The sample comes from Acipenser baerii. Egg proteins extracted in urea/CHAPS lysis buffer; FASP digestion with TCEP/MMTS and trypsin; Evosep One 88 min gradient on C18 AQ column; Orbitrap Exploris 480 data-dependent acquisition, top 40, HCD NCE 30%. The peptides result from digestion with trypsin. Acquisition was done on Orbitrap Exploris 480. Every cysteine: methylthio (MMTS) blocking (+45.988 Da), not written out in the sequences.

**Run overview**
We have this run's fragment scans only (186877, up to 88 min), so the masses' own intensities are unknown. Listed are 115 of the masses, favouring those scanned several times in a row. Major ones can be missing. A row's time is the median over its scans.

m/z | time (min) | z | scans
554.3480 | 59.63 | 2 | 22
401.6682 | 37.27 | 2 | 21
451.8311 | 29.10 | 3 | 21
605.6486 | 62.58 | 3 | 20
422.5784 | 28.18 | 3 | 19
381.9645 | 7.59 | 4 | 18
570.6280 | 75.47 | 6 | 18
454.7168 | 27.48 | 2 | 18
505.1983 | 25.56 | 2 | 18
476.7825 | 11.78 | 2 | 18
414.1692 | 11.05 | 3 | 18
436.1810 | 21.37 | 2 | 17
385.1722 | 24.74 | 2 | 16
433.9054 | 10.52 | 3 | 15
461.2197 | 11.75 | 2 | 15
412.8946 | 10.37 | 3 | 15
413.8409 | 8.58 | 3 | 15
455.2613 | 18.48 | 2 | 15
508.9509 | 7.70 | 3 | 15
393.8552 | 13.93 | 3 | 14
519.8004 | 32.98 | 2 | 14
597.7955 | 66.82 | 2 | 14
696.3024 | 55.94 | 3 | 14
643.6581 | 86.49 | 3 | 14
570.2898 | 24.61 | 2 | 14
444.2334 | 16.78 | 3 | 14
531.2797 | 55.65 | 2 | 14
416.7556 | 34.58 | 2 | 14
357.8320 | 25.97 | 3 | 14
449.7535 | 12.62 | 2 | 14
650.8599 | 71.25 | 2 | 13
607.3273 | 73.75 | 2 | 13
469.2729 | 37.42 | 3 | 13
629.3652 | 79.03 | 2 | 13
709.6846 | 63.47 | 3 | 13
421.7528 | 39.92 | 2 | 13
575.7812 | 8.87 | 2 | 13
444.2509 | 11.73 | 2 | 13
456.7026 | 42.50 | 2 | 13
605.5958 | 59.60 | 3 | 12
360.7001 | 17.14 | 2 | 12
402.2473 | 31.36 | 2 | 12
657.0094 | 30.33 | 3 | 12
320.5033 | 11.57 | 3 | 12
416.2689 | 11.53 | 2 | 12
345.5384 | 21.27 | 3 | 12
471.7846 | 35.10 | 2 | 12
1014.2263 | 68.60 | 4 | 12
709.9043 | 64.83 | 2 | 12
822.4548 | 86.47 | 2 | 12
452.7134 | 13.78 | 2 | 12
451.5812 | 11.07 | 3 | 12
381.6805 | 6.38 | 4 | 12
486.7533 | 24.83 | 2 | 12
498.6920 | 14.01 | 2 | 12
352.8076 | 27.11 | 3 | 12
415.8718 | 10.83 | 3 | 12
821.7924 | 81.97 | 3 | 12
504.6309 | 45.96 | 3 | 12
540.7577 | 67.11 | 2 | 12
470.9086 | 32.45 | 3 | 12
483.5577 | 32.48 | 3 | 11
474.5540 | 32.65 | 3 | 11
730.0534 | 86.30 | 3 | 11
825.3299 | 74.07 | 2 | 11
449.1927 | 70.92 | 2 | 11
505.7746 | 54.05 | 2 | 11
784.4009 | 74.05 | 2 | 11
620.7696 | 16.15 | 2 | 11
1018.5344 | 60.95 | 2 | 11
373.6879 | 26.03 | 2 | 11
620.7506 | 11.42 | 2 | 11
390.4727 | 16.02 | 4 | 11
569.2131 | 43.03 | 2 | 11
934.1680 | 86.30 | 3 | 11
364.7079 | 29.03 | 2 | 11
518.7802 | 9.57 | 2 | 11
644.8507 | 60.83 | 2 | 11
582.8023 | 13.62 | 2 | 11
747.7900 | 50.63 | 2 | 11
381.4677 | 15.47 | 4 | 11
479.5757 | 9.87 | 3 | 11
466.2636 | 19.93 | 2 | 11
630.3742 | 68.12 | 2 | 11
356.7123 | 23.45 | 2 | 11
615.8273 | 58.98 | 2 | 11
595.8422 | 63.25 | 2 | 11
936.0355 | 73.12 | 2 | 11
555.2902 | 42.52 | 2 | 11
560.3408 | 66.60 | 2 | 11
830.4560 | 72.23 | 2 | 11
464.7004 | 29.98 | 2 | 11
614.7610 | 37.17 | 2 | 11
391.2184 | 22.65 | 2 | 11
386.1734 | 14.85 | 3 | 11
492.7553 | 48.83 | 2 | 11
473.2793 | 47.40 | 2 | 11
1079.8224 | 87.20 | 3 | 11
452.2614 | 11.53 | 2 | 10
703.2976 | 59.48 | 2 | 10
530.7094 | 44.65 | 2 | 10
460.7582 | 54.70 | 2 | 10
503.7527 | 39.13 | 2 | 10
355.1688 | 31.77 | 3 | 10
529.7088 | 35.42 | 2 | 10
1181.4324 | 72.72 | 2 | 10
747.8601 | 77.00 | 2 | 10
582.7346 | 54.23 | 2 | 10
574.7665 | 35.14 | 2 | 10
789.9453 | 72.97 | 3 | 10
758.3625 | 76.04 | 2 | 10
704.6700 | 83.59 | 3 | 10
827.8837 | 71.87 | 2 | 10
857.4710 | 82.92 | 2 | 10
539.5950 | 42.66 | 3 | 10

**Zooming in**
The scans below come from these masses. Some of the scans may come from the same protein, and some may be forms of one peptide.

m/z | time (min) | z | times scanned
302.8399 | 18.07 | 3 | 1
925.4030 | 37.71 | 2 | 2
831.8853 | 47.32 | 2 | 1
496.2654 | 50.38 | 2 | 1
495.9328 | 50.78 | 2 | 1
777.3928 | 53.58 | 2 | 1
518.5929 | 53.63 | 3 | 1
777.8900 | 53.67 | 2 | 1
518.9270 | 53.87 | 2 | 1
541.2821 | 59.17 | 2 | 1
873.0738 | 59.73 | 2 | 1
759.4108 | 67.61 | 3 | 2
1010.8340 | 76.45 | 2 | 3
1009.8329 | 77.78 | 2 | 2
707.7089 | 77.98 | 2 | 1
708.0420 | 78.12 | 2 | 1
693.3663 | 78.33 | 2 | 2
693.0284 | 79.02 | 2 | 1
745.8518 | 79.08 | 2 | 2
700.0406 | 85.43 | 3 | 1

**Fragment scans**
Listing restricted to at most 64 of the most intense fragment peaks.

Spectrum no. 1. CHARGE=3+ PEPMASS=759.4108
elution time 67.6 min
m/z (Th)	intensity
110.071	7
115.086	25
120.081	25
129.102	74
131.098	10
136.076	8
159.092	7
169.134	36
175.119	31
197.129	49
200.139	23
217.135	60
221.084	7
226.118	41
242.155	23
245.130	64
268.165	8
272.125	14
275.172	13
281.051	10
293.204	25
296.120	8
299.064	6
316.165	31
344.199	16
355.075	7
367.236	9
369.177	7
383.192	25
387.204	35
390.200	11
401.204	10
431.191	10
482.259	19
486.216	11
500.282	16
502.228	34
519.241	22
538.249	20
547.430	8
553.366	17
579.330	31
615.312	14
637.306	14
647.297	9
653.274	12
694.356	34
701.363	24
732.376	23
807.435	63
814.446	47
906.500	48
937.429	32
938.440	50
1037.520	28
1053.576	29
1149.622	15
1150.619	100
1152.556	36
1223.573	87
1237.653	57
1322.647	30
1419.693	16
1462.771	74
Interpretation: AKDPFAALPQSPFVLDEFKR 99%
Protein: Neuroblast differentiation-associated protein AHNAK (EOD39_0926, A0A444UJE3, Acipenser ruthenus)
Ion assignments: 175.12 (y1); 579.33 (y4); 694.36 (y5); 807.44 (y6); 906.50 (y7); 1053.58 (y8); 1150.62 (y9); 1237.65 (y10); 1462.77 (y12); 200.14 (b2); 701.36 (b7); 814.45 (b8); 217.14 (y3-NH3 2+); 316.17 (internal PFA); 344.20 (internal PFV); 387.20 (internal PFAA); 431.19 (internal DPFA); 120.08 (imm F)
Looks chimeric with: VPVADVSVVDLTCR, 2+, precursor 759.89. Ions: 197.13 (b2); 367.24 (b4); 482.26 (b5); 538.25 (y4); 653.27 (y5); 938.44 (y8); 1037.52 (y9); 1223.57 (y11); 1322.65 (y12); 1419.69 (y13)

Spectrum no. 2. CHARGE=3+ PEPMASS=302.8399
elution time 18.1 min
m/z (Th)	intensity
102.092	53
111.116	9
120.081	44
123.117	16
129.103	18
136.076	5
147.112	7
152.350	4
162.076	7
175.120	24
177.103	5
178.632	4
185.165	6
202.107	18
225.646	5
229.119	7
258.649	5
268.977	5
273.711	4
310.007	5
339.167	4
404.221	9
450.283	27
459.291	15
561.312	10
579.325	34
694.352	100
Relative to scan 1, the neutral mass is about 1369.71 Da lighter. Shared peaks include that scan's y1, y4 and y5.
Interpretation: VLDEFKR 99%
Protein: Neuroblast differentiation-associated protein AHNAK (EOD39_0926, A0A444UJE3, Acipenser ruthenus)
Ion assignments: 175.12 (y1); 450.28 (y3); 225.65 (y3 2+); 579.33 (y4); 694.35 (y5); 404.22 (y6 2+); 561.31 (y4-H2O); 339.17 (y5-NH3 2+); 185.17 (a2); 229.12 (internal LD); 120.08 (imm F)

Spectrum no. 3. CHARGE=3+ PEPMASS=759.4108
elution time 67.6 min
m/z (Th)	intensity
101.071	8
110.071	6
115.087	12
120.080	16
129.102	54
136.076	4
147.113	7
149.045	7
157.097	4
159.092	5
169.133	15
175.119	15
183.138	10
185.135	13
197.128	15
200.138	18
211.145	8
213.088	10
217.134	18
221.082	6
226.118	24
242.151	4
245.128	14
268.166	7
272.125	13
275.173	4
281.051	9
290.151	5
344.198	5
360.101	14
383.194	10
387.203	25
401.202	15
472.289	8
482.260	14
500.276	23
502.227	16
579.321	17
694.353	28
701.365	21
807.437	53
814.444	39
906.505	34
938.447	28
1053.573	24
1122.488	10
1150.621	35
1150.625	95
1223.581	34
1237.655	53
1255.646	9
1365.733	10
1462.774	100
Same precursor as scan 1 and at about the same time. The peaks in common include that scan's y4, y5, y6, y7, y8, y9, y10 and y12.
Interpretation: AKDPFAALPQSPFVLDEFKR 99%
Protein: Neuroblast differentiation-associated protein AHNAK (EOD39_0926, A0A444UJE3, Acipenser ruthenus)
Ion assignments: 175.12 (y1); 579.32 (y4); 694.35 (y5); 807.44 (y6); 906.51 (y7); 1053.57 (y8); 1150.63 (y9); 1237.66 (y10); 1365.73 (y11); 1462.77 (y12); 200.14 (b2); 701.37 (b7); 814.44 (b8); 217.13 (y3-NH3 2+); 211.15 (internal LP); 213.09 (internal DP); 226.12 (internal PQ); 245.13 (internal PF); 290.15 (internal FAA); 344.20 (internal PFV); 387.20 (internal PFAA); 101.07 (imm Q); 120.08 (imm F)

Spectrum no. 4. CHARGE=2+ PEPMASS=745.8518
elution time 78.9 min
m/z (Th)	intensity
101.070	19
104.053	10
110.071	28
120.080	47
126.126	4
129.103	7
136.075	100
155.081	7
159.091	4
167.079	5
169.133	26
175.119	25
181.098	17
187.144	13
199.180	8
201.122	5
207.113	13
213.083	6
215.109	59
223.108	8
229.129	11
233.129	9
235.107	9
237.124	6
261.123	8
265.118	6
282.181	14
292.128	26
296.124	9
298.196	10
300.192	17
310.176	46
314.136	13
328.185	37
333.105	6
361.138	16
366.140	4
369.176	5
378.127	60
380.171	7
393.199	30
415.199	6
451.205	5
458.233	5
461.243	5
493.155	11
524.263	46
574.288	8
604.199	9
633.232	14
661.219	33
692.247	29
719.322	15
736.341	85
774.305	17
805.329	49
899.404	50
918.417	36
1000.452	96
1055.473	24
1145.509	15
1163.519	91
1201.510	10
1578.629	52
Interpretation: [Acetyl]-ATLYTYPDYWR 99%
Protein: Neuroblast differentiation-associated protein AHNAK (EOD39_0926, A0A444UJE3, Acipenser ruthenus)
Ion assignments: 175.12 (y1); 524.26 (y3); 736.34 (y5); 899.40 (y6); 1000.45 (y7); 1163.52 (y8); 328.19 (b3); 719.32 (y5-NH3); 1145.51 (y8-H2O); 310.18 (b3-H2O); 574.29 (b5-H2O); 300.19 (a3); 233.13 (internal YP-CO); 237.12 (internal YT-CO); 261.12 (internal YP); 265.12 (internal YT); 136.08 (imm Y); 159.09 (imm W)

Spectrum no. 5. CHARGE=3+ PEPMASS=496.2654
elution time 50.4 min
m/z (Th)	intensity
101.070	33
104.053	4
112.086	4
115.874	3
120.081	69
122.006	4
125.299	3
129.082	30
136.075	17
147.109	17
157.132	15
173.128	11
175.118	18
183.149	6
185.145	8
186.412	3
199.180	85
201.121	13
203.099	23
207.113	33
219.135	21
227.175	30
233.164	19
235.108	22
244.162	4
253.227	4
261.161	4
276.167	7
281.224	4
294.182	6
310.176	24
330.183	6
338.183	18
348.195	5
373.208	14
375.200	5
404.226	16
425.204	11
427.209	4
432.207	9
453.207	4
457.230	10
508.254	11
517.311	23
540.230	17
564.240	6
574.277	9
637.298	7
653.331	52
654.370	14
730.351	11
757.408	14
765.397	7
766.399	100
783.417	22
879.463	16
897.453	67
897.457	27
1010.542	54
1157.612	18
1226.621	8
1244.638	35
Interpretation: GALSFLNEHLQTR at M+1 99%
Protein: Neuroblast differentiation-associated protein AHNAK (EOD39_0926, A0A444UJE3, Acipenser ruthenus)
Ion assignments: 175.12 (y1); 276.17 (y2); 404.23 (y3); 517.31 (y4); 654.37 (y5); 783.42 (y6); 897.45 (y7); 1010.54 (y8); 1157.61 (y9); 1244.64 (y10); 765.40 (y6-H2O); 1226.62 (y10-H2O); 101.07 (a2); 207.11 (internal SF-CO); 233.16 (internal FL-CO); 235.11 (internal SF); 261.16 (internal FL); 330.18 (internal LSF-H2O); 348.20 (internal LSF); 375.20 (internal FLN); 508.25 (internal EHLQ); 112.09 (imm R-NH3); 120.08 (imm F); 766.40 (y6-H2O isotope)

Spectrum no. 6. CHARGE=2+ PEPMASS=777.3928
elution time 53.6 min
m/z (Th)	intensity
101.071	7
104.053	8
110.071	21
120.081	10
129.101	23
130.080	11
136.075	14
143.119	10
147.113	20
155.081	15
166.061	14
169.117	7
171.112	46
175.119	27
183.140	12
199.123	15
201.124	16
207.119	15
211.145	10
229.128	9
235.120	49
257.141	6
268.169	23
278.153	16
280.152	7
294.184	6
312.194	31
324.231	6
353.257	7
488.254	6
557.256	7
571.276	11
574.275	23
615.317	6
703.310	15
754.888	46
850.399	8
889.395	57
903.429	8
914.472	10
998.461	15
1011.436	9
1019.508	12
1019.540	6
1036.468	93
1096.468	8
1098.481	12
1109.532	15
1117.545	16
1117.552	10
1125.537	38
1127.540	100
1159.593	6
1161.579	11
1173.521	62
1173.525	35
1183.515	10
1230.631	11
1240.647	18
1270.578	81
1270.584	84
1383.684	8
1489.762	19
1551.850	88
Interpretation: VALPHFWEHFDR 90%
Protein: Neuroblast differentiation-associated protein AHNAK (EOD39_0926, A0A444UJE3, Acipenser ruthenus)
Ion assignments: 175.12 (y1); 574.28 (y4); 703.31 (y5); 889.40 (y6); 1036.47 (y7); 1173.52 (y8); 1270.58 (y9); 1383.68 (y10); 171.11 (b2); 1117.55 (b9); 557.26 (y4-NH3); 143.12 (a2); 110.07 (imm H); 120.08 (imm F)

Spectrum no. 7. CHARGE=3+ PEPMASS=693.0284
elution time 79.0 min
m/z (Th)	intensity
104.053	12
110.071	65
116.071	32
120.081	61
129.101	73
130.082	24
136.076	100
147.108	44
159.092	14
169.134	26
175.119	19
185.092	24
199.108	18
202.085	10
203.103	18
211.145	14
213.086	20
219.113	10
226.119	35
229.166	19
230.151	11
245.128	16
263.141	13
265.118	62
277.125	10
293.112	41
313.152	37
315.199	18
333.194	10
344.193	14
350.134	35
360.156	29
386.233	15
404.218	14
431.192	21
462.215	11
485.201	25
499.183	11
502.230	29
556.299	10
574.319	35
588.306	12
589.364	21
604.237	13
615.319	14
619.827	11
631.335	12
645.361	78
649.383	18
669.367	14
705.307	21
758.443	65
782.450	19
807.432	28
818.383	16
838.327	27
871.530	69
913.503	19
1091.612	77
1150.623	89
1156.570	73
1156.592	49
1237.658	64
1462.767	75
Compared with scan 1, this peptide measures about 199.15 Da lighter. The peaks in common include that scan's y1, y6, y9, y10 and y12.
Interpretation: DPFAALPQSPFVLDEFKR 99%
Protein: Neuroblast differentiation-associated protein AHNAK (EOD39_0926, A0A444UJE3, Acipenser ruthenus)
Ion assignments: 175.12 (y1); 807.43 (y6); 404.22 (y6 2+); 1150.62 (y9); 1237.66 (y10); 1462.77 (y12); 213.09 (b2); 360.16 (b3); 431.19 (b4); 502.23 (b5); 615.32 (b6); 185.09 (a2); 313.15 (internal PQS); 120.08 (imm F)
Looks chimeric with: YEGYLLAGLQEK, 2+, precursor 692.36. Ions: 293.11 (b2); 350.13 (b3); 574.32 (y5); 758.44 (y7); 871.53 (y8); 1091.61 (y10)

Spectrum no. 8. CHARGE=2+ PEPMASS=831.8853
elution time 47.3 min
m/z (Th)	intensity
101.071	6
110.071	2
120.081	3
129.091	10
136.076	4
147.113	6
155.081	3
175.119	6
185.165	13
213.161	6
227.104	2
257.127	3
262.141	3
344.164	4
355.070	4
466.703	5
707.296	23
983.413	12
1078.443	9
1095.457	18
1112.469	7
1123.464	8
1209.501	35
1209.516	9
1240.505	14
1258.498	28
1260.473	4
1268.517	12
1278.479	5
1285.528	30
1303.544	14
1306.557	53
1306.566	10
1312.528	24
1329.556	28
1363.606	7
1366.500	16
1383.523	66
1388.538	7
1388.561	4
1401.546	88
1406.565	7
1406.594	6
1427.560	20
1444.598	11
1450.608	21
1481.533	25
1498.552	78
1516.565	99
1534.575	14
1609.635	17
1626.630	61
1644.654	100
Interpretation: VISGPPEFEPQTGCR 99%
Protein: Neuroblast differentiation-associated protein AHNAK (EOD39_0926, A0A444UJE3, Acipenser ruthenus)
Ion assignments: 175.12 (y1); 707.30 (y6); 983.41 (y8); 1209.50 (y10); 1306.56 (y11); 1450.61 (y13); 213.16 (b2); 185.17 (a2); 101.07 (imm Q); 120.08 (imm F)

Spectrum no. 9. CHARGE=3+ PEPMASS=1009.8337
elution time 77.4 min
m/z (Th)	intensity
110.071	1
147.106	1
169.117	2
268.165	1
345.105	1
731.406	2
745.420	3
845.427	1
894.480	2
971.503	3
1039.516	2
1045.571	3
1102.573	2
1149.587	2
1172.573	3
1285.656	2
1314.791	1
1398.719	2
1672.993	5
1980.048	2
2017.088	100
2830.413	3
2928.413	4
Interpretation: VPAFEGENGFLIHESNAIAHYVGTDALR 90%
Protein: Neuroblast differentiation-associated protein AHNAK (EOD39_0926, A0A444UJE3, Acipenser ruthenus)
Ion assignments: 731.41 (y7); 894.48 (y8); 1102.57 (y10); 1980.05 (y18); 1149.59 (y21 2+); 2928.41 (y27); 268.17 (b3); 110.07 (imm H)

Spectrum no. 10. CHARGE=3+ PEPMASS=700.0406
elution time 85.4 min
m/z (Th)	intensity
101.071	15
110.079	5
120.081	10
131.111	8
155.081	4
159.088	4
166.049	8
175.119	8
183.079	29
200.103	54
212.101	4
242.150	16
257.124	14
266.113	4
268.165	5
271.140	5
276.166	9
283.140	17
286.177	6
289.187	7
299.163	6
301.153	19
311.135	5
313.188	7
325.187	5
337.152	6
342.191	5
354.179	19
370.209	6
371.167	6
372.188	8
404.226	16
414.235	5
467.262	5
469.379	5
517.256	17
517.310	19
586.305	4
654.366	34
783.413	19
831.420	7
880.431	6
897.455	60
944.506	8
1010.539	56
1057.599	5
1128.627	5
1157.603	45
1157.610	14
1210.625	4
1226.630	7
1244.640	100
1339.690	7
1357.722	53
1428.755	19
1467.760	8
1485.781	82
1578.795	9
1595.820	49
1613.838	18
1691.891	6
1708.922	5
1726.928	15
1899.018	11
Interpretation: AQTALQGALSFLNEHLQTR 99%
Protein: Neuroblast differentiation-associated protein AHNAK (EOD39_0926, A0A444UJE3, Acipenser ruthenus)
Ion assignments: 175.12 (y1); 276.17 (y2); 404.23 (y3); 517.31 (y4); 654.37 (y5); 783.41 (y6); 897.46 (y7); 1010.54 (y8); 1157.60 (y9); 1244.64 (y10); 1357.72 (y11); 1428.76 (y12); 1485.78 (y13); 1613.84 (y14); 1726.93 (y15); 1899.02 (y17); 200.10 (b2); 301.15 (b3); 372.19 (b4); 880.43 (y7-NH3); 1226.63 (y10-H2O); 1467.76 (y13-H2O); 1595.82 (y14-H2O); 1708.92 (y15-H2O); 183.08 (b2-NH3); 283.14 (b3-H2O); 354.18 (b4-H2O); 467.26 (b5-H2O); 242.15 (internal LQ); 257.12 (internal QGA); 268.17 (internal TAL-H2O); 286.18 (internal TAL); 313.19 (internal ALQ); 370.21 (internal ALQG); 414.24 (internal QTAL); 101.07 (imm Q); 120.08 (imm F)

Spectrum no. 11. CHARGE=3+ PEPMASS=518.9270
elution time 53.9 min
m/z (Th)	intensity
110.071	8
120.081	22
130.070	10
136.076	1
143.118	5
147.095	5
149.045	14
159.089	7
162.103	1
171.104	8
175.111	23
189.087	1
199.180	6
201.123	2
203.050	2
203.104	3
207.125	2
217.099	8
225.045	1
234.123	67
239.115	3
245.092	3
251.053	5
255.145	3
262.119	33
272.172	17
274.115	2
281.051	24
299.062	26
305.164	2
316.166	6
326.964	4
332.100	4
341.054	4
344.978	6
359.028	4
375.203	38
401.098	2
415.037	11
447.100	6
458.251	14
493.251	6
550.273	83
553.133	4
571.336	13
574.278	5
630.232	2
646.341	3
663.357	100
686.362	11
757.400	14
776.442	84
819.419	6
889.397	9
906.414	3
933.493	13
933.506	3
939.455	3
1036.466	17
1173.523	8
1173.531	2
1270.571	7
Interpretation: VALPHFWEHFDR at M+1 60%
Protein: Neuroblast differentiation-associated protein AHNAK (EOD39_0926, A0A444UJE3, Acipenser ruthenus), if the peptide is right
Ion assignments: 574.28 (y4); 889.40 (y6); 1036.47 (y7); 1173.52 (y8); 1270.57 (y9); 550.27 (b9-H2O 2+); 143.12 (a2); 110.07 (imm H); 120.08 (imm F); 159.09 (imm W)

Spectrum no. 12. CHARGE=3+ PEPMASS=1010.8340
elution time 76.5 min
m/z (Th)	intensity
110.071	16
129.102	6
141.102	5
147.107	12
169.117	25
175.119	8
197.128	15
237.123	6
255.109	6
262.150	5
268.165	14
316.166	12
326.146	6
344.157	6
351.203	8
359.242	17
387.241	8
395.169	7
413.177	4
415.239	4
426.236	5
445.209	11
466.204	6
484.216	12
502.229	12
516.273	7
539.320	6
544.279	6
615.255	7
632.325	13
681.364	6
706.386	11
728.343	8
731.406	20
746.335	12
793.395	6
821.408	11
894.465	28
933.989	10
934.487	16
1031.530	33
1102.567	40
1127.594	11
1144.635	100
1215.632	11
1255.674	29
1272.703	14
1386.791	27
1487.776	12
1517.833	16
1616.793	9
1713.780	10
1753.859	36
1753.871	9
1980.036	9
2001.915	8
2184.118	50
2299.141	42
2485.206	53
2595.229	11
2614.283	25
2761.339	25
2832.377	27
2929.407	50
Interpretation: VPAFEGEN[Deamidated]GFLIHESNAIAHYVGTDALR at M+2 90%
Protein: Neuroblast differentiation-associated protein AHNAK (EOD39_0926, A0A444UJE3, Acipenser ruthenus)
Ion assignments: 175.12 (y1); 359.24 (y3); 632.33 (y6); 731.41 (y7); 894.47 (y8); 1031.53 (y9); 516.27 (y9 2+); 1102.57 (y10); 1215.63 (y11); 1487.78 (y14); 1616.79 (y15); 1753.86 (y16); 933.99 (y17 2+); 1980.04 (y18); 2184.12 (y20); 2299.14 (y21); 2485.21 (y23); 2614.28 (y24); 2761.34 (y25); 2832.38 (y26); 2929.41 (y27); 197.13 (b2); 268.17 (b3); 415.24 (b4); 544.28 (b5); 387.24 (a4); 316.17 (internal PAF); 445.21 (internal PAFE); 502.23 (internal PAFEG); 110.07 (imm H); 934.49 (y17 2+ isotope)

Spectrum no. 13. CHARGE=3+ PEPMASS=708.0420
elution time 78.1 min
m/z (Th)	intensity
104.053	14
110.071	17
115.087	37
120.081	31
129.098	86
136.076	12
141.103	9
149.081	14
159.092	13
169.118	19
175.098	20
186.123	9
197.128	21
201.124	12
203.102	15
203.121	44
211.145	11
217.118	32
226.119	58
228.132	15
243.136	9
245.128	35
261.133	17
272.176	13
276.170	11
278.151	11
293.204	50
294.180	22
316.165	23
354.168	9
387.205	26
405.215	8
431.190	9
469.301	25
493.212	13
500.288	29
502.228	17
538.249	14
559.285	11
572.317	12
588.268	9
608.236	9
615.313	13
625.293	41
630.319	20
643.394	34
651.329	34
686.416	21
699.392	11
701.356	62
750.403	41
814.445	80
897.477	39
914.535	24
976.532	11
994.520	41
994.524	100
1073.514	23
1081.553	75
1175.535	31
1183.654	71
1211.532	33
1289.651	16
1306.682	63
Interpretation: AKDPFAALPQSPFVLDEFK at M+2 99%
Protein: Neuroblast differentiation-associated protein AHNAK (EOD39_0926, A0A444UJE3, Acipenser ruthenus)
Ion assignments: 294.18 (y2); 538.25 (y4); 651.33 (y5); 750.40 (y6); 897.48 (y7); 994.52 (y8); 1081.55 (y9); 1306.68 (y11); 559.29 (b5); 630.32 (b6); 701.36 (b7); 814.45 (b8); 276.17 (y2-H2O); 405.22 (y3-H2O); 1289.65 (y11-NH3); 149.08 (b3-H2O 2+); 316.17 (internal PFA); 431.19 (internal DPFA); 500.29 (internal PFAAL); 120.08 (imm F)

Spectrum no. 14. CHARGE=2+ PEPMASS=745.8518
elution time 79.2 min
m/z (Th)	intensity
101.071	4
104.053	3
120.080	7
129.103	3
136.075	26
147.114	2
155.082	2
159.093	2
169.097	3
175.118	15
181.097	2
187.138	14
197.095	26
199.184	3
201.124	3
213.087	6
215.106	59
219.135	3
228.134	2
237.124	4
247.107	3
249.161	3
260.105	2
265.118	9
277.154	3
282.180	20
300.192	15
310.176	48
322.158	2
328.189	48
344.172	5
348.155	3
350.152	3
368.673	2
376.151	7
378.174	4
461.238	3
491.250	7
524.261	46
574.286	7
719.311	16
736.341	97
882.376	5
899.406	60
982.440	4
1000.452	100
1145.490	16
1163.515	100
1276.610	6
Same precursor as scan 4 and at about the same time. Shared peaks include scan 4's b3, y1, y3, y5, y6, y7 and y8.
Interpretation: [Acetyl]-ATLYTYPDYWR 99%
Protein: Neuroblast differentiation-associated protein AHNAK (EOD39_0926, A0A444UJE3, Acipenser ruthenus)
Ion assignments: 175.12 (y1); 524.26 (y3); 736.34 (y5); 368.67 (y5 2+); 899.41 (y6); 1000.45 (y7); 1163.52 (y8); 1276.61 (y9); 215.11 (b2); 328.19 (b3); 491.25 (b4); 344.17 (y2-NH3); 719.31 (y5-NH3); 882.38 (y6-NH3); 982.44 (y7-H2O); 197.10 (b2-H2O); 310.18 (b3-H2O); 574.29 (b5-H2O); 300.19 (a3); 213.09 (internal PD); 237.12 (internal YT-CO); 247.11 (internal YT-H2O); 249.16 (internal LY-CO); 265.12 (internal YT); 277.15 (internal LY); 350.15 (internal YW); 376.15 (internal YPD); 136.08 (imm Y); 159.09 (imm W)

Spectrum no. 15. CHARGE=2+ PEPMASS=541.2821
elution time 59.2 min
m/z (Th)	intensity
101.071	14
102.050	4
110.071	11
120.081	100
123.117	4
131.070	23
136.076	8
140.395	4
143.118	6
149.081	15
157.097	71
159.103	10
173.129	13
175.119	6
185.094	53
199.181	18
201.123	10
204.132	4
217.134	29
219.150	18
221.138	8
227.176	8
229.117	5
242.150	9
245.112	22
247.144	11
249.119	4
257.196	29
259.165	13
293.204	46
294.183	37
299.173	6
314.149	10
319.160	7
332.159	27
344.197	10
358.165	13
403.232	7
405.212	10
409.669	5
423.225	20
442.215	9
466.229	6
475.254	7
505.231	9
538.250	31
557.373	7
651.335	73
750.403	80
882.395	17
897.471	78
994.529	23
Interpretation: SPFVLDEFK 99%
Protein: Neuroblast differentiation-associated protein AHNAK (EOD39_0926, A0A444UJE3, Acipenser ruthenus)
Ion assignments: 294.18 (y2); 423.23 (y3); 538.25 (y4); 651.34 (y5); 750.40 (y6); 897.47 (y7); 994.53 (y8); 185.09 (b2); 332.16 (b3); 405.21 (y3-H2O); 314.15 (b3-H2O); 157.10 (a2); 201.12 (internal LD-CO); 219.15 (internal FV-CO); 229.12 (internal LD); 247.14 (internal FV); 344.20 (internal PFV); 475.25 (internal FVLD); 505.23 (internal LDEF); 120.08 (imm F)

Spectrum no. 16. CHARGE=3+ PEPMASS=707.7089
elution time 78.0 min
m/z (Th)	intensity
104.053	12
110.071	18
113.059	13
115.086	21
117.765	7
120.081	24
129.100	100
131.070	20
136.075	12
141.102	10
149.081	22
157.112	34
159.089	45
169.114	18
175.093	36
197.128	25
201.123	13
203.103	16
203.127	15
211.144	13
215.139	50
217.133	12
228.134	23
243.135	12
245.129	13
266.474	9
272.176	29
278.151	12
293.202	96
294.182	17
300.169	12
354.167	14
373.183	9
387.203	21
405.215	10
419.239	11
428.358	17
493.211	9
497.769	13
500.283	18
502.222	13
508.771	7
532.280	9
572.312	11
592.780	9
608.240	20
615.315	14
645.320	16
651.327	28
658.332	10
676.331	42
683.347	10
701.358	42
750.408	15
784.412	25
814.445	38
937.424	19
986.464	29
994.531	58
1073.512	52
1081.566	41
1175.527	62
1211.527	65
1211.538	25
Interpretation: AKDPFAALPQSPFVLDEFK at M+1 90%
Protein: Neuroblast differentiation-associated protein AHNAK (EOD39_0926, A0A444UJE3, Acipenser ruthenus)
Ion assignments: 294.18 (y2); 651.33 (y5); 750.41 (y6); 994.53 (y8); 497.77 (y8 2+); 1081.57 (y9); 701.36 (b7); 814.45 (b8); 405.22 (y3-H2O); 532.28 (y9-H2O 2+); 645.32 (y11-NH3 2+); 149.08 (b3-H2O 2+); 683.35 (b7-H2O); 387.20 (internal PFAA); 572.31 (internal PFVLD); 120.08 (imm F)

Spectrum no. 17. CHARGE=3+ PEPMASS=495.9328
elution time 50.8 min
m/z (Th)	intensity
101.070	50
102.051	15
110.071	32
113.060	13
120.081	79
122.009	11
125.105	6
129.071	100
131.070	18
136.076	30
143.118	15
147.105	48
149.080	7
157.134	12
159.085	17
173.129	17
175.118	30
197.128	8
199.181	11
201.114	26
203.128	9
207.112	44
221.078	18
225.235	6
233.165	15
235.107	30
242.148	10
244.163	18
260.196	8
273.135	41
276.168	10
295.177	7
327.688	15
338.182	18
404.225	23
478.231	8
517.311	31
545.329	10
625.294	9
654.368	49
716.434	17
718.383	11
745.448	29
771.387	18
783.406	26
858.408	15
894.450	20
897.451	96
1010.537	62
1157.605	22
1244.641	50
Relative to scan 10, the neutral mass is about 612.32 Da lighter. The peaks in common include scan 10's y3, y4, y5, y6, y7, y8, y9 and y10.
Interpretation: GALSFLNEHLQTR 99%
Protein: Neuroblast differentiation-associated protein AHNAK (EOD39_0926, A0A444UJE3, Acipenser ruthenus)
Ion assignments: 175.12 (y1); 276.17 (y2); 404.23 (y3); 517.31 (y4); 654.37 (y5); 327.69 (y5 2+); 783.41 (y6); 897.45 (y7); 1010.54 (y8); 1157.61 (y9); 1244.64 (y10); 242.15 (b3); 101.07 (a2); 207.11 (internal SF-CO); 235.11 (internal SF); 110.07 (imm H); 120.08 (imm F)

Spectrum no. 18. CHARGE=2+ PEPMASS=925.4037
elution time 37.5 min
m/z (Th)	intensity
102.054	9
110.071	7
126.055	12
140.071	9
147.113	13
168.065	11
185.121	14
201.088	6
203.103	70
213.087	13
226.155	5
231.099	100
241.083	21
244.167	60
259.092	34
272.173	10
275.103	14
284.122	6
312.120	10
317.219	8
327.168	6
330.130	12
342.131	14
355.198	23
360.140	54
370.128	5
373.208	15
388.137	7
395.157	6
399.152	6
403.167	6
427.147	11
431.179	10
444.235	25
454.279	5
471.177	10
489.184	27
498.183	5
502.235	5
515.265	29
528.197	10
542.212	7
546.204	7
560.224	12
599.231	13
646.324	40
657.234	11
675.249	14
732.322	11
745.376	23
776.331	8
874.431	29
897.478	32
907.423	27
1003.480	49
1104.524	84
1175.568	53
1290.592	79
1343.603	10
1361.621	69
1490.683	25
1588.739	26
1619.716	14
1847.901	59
Interpretation: TEEEADATEEVMAAEPK 99%
Protein: Neuroblast differentiation-associated protein AHNAK (EOD39_0926, A0A444UJE3, Acipenser ruthenus)
Ion assignments: 147.11 (y1); 244.17 (y2); 373.21 (y3); 646.32 (y6); 874.43 (y8); 1003.48 (y9); 502.24 (y9 2+); 1104.52 (y10); 1175.57 (y11); 1290.59 (y12); 1361.62 (y13); 1490.68 (y14); 1619.72 (y15); 231.10 (b2); 360.14 (b3); 489.18 (b4); 560.22 (b5); 675.25 (b6); 226.16 (y2-H2O); 355.20 (y3-H2O); 1343.60 (y13-H2O); 213.09 (b2-H2O); 342.13 (b3-H2O); 471.18 (b4-H2O); 542.21 (b5-H2O); 657.23 (b6-H2O); 203.10 (a2); 201.09 (internal EA); 241.08 (internal EE-H2O); 259.09 (internal EE); 312.12 (internal EEA-H2O); 330.13 (internal EEA); 370.13 (internal EEE-H2O); 388.14 (internal EEE); 403.17 (internal MAAE); 431.18 (internal ATEE); 102.05 (imm E)

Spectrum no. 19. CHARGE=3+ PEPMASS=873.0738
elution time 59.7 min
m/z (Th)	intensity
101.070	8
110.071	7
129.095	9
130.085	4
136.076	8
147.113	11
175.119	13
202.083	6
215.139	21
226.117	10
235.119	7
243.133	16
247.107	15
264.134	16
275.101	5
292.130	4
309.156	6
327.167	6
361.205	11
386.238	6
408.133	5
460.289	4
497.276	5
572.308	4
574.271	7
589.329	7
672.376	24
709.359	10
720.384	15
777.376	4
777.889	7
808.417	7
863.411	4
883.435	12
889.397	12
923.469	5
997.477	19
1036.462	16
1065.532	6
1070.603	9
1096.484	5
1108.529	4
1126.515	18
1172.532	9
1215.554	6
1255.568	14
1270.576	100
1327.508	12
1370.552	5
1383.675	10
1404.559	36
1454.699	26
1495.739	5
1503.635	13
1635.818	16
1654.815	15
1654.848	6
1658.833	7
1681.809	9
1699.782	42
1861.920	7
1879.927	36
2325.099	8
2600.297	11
Interpretation: QYSNEDPQTVALPHFWEHFDR at M+1 95%
Protein: Neuroblast differentiation-associated protein AHNAK (EOD39_0926, A0A444UJE3, Acipenser ruthenus)
Ion assignments: 175.12 (y1); 574.27 (y4); 889.40 (y6); 1036.46 (y7); 1270.58 (y9); 1383.68 (y10); 1454.70 (y11); 777.38 (y12 2+); 1654.82 (y13); 1879.93 (y15); 2325.10 (y19); 292.13 (b2); 883.44 (y14-NH3 2+); 1861.92 (y15-H2O); 275.10 (b2-NH3); 101.07 (a1); 264.13 (a2); 309.16 (internal PQT-H2O); 327.17 (internal PQT); 497.28 (internal PQTVA); 110.07 (imm H); 136.08 (imm Y)

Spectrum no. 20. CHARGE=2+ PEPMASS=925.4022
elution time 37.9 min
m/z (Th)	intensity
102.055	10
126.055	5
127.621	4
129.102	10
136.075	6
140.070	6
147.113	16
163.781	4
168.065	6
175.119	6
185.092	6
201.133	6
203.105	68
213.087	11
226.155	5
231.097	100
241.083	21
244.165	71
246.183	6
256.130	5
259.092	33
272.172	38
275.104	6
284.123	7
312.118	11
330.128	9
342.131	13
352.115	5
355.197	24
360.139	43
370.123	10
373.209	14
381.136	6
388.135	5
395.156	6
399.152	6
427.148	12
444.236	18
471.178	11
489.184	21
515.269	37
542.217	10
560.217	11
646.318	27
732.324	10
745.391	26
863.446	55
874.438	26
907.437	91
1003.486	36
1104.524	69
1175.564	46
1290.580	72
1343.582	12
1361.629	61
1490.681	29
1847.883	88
The same precursor as scan 18 and at about the same time. The peaks in common include that scan's y6, y8, y9, y10, y11, y12, y13 and y14.
Interpretation: TEEEADATEEVMAAEPK 99%
Protein: Neuroblast differentiation-associated protein AHNAK (EOD39_0926, A0A444UJE3, Acipenser ruthenus)
Ion assignments: 147.11 (y1); 244.17 (y2); 373.21 (y3); 646.32 (y6); 745.39 (y7); 874.44 (y8); 1003.49 (y9); 1104.52 (y10); 1175.56 (y11); 1290.58 (y12); 1361.63 (y13); 1490.68 (y14); 231.10 (b2); 360.14 (b3); 489.18 (b4); 560.22 (b5); 129.10 (y1-H2O); 226.16 (y2-H2O); 355.20 (y3-H2O); 213.09 (b2-H2O); 342.13 (b3-H2O); 471.18 (b4-H2O); 542.22 (b5-H2O); 203.11 (a2); 241.08 (internal EE-H2O); 259.09 (internal EE); 312.12 (internal EEA-H2O); 330.13 (internal EEA); 370.12 (internal EEE-H2O); 388.14 (internal EEE); 102.06 (imm E)

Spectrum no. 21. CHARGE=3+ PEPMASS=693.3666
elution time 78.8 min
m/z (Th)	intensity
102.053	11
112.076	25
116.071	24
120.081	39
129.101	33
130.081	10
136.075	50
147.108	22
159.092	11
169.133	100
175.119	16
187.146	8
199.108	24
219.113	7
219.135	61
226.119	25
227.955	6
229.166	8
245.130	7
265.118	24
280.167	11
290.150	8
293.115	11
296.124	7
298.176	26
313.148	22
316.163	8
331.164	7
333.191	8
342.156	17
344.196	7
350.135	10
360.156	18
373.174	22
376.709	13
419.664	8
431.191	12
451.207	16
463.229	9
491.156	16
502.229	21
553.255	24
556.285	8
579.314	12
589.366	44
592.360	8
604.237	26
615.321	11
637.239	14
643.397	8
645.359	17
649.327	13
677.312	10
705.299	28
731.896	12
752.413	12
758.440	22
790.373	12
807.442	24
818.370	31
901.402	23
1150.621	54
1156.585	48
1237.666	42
Interpretation: DPFAALPQSPFVLDEFKR at M+1 99%
Protein: Neuroblast differentiation-associated protein AHNAK (EOD39_0926, A0A444UJE3, Acipenser ruthenus)
Ion assignments: 175.12 (y1); 579.31 (y4); 807.44 (y6); 1150.62 (y9); 1237.67 (y10); 731.90 (y12 2+); 360.16 (b3); 431.19 (b4); 502.23 (b5); 615.32 (b6); 677.31 (y5-NH3); 290.15 (internal FAA); 316.16 (internal PFA); 344.20 (internal PFV); 120.08 (imm F)

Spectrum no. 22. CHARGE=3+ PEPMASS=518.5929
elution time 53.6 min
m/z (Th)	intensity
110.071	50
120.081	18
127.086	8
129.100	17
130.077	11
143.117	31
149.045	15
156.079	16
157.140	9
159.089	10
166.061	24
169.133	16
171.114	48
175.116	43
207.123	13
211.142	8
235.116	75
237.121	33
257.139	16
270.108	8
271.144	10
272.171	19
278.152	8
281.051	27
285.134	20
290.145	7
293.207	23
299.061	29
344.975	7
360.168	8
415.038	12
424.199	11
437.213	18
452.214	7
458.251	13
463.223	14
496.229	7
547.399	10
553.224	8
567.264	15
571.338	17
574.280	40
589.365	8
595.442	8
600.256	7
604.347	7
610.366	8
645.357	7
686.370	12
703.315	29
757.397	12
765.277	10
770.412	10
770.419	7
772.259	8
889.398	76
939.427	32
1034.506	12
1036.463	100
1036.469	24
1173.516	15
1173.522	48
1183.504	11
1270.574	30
Same neutral mass as scan 6, at another charge and at about the same time. Recurring here: that scan's b2, y1, y4, y5, y6, y7, y8 and y9.
Interpretation: VALPHFWEHFDR 99%
Protein: Neuroblast differentiation-associated protein AHNAK (EOD39_0926, A0A444UJE3, Acipenser ruthenus)
Ion assignments: 175.12 (y1); 290.15 (y2); 437.21 (y3); 574.28 (y4); 703.32 (y5); 889.40 (y6); 1036.46 (y7); 1173.52 (y8); 1270.57 (y9); 424.20 (y9 3+); 171.11 (b2); 143.12 (a2); 211.14 (internal LP); 257.14 (internal HF-CO); 285.13 (internal HF); 600.26 (internal HFWE); 110.07 (imm H); 120.08 (imm F); 159.09 (imm W)

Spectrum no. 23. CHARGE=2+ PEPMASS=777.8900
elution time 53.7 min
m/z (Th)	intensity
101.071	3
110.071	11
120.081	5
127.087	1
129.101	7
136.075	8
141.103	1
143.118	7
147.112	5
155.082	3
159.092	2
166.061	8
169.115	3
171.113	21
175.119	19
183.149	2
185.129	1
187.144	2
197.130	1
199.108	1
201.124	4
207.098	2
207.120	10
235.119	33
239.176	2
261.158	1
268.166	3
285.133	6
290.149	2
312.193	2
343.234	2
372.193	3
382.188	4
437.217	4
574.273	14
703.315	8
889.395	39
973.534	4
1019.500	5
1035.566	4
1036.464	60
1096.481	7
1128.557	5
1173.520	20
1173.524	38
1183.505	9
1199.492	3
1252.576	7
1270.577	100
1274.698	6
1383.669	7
Interpretation: VALPHFWEHFDR at M+1 99%
Protein: Neuroblast differentiation-associated protein AHNAK (EOD39_0926, A0A444UJE3, Acipenser ruthenus)
Ion assignments: 175.12 (y1); 290.15 (y2); 437.22 (y3); 574.27 (y4); 703.32 (y5); 889.40 (y6); 1036.46 (y7); 1173.52 (y8); 1270.58 (y9); 1383.67 (y10); 171.11 (b2); 1252.58 (y9-H2O); 143.12 (a2); 185.13 (internal AL); 235.12 (internal PH); 285.13 (internal HF); 382.19 (internal PHF); 110.07 (imm H); 120.08 (imm F); 159.09 (imm W)

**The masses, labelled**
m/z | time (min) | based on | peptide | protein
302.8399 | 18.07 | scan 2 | VLDEFKR | Neuroblast differentiation-associated protein AHNAK (A0A444UJE3)
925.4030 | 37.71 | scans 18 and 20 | TEEEADATEEVMAAEPK | Neuroblast differentiation-associated protein AHNAK (A0A444UJE3)
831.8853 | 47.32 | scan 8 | VISGPPEFEPQTGCR | Neuroblast differentiation-associated protein AHNAK (A0A444UJE3)
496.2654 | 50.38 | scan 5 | GALSFLNEHLQTR at M+1 | Neuroblast differentiation-associated protein AHNAK (A0A444UJE3)
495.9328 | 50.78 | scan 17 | GALSFLNEHLQTR | Neuroblast differentiation-associated protein AHNAK (A0A444UJE3)
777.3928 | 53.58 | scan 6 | VALPHFWEHFDR | Neuroblast differentiation-associated protein AHNAK (A0A444UJE3)
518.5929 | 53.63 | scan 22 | VALPHFWEHFDR | Neuroblast differentiation-associated protein AHNAK (A0A444UJE3)
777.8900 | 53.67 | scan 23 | VALPHFWEHFDR at M+1 | Neuroblast differentiation-associated protein AHNAK (A0A444UJE3)
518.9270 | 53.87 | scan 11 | VALPHFWEHFDR at M+1 (uncertain) | Neuroblast differentiation-associated protein AHNAK (A0A444UJE3), if the peptide is right
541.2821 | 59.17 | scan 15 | SPFVLDEFK | Neuroblast differentiation-associated protein AHNAK (A0A444UJE3)
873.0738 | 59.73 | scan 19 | QYSNEDPQTVALPHFWEHFDR at M+1 | Neuroblast differentiation-associated protein AHNAK (A0A444UJE3)
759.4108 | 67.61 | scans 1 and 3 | AKDPFAALPQSPFVLDEFKR | Neuroblast differentiation-associated protein AHNAK (A0A444UJE3)
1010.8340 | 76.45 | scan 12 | VPAFEGEN[Deamidated]GFLIHESNAIAHYVGTDALR at M+2 | Neuroblast differentiation-associated protein AHNAK (A0A444UJE3)
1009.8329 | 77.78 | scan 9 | VPAFEGENGFLIHESNAIAHYVGTDALR | Neuroblast differentiation-associated protein AHNAK (A0A444UJE3)
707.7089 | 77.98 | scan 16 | AKDPFAALPQSPFVLDEFK at M+1 | Neuroblast differentiation-associated protein AHNAK (A0A444UJE3)
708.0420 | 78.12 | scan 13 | AKDPFAALPQSPFVLDEFK at M+2 | Neuroblast differentiation-associated protein AHNAK (A0A444UJE3)
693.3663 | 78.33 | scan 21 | DPFAALPQSPFVLDEFKR at M+1 | Neuroblast differentiation-associated protein AHNAK (A0A444UJE3)
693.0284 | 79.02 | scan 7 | DPFAALPQSPFVLDEFKR | Neuroblast differentiation-associated protein AHNAK (A0A444UJE3)
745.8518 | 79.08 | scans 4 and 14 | [Acetyl]-ATLYTYPDYWR | Neuroblast differentiation-associated protein AHNAK (A0A444UJE3)
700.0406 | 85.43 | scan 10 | AQTALQGALSFLNEHLQTR | Neuroblast differentiation-associated protein AHNAK (A0A444UJE3)

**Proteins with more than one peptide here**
- Scans 1, 2, 3, 4, 5, 6, 7, 8, 9, 10, 12, 13, 14, 15, 16, 17, 18, 19, 20, 21, 22 and 23: 13 peptides of Neuroblast differentiation-associated protein AHNAK (EOD39_0926, A0A444UJE3, Acipenser ruthenus). These scans cover residues 2-12, 29-43, 56-83, 129-147 and 230-287 of its 2872 residues. Scan 11 may belong here too.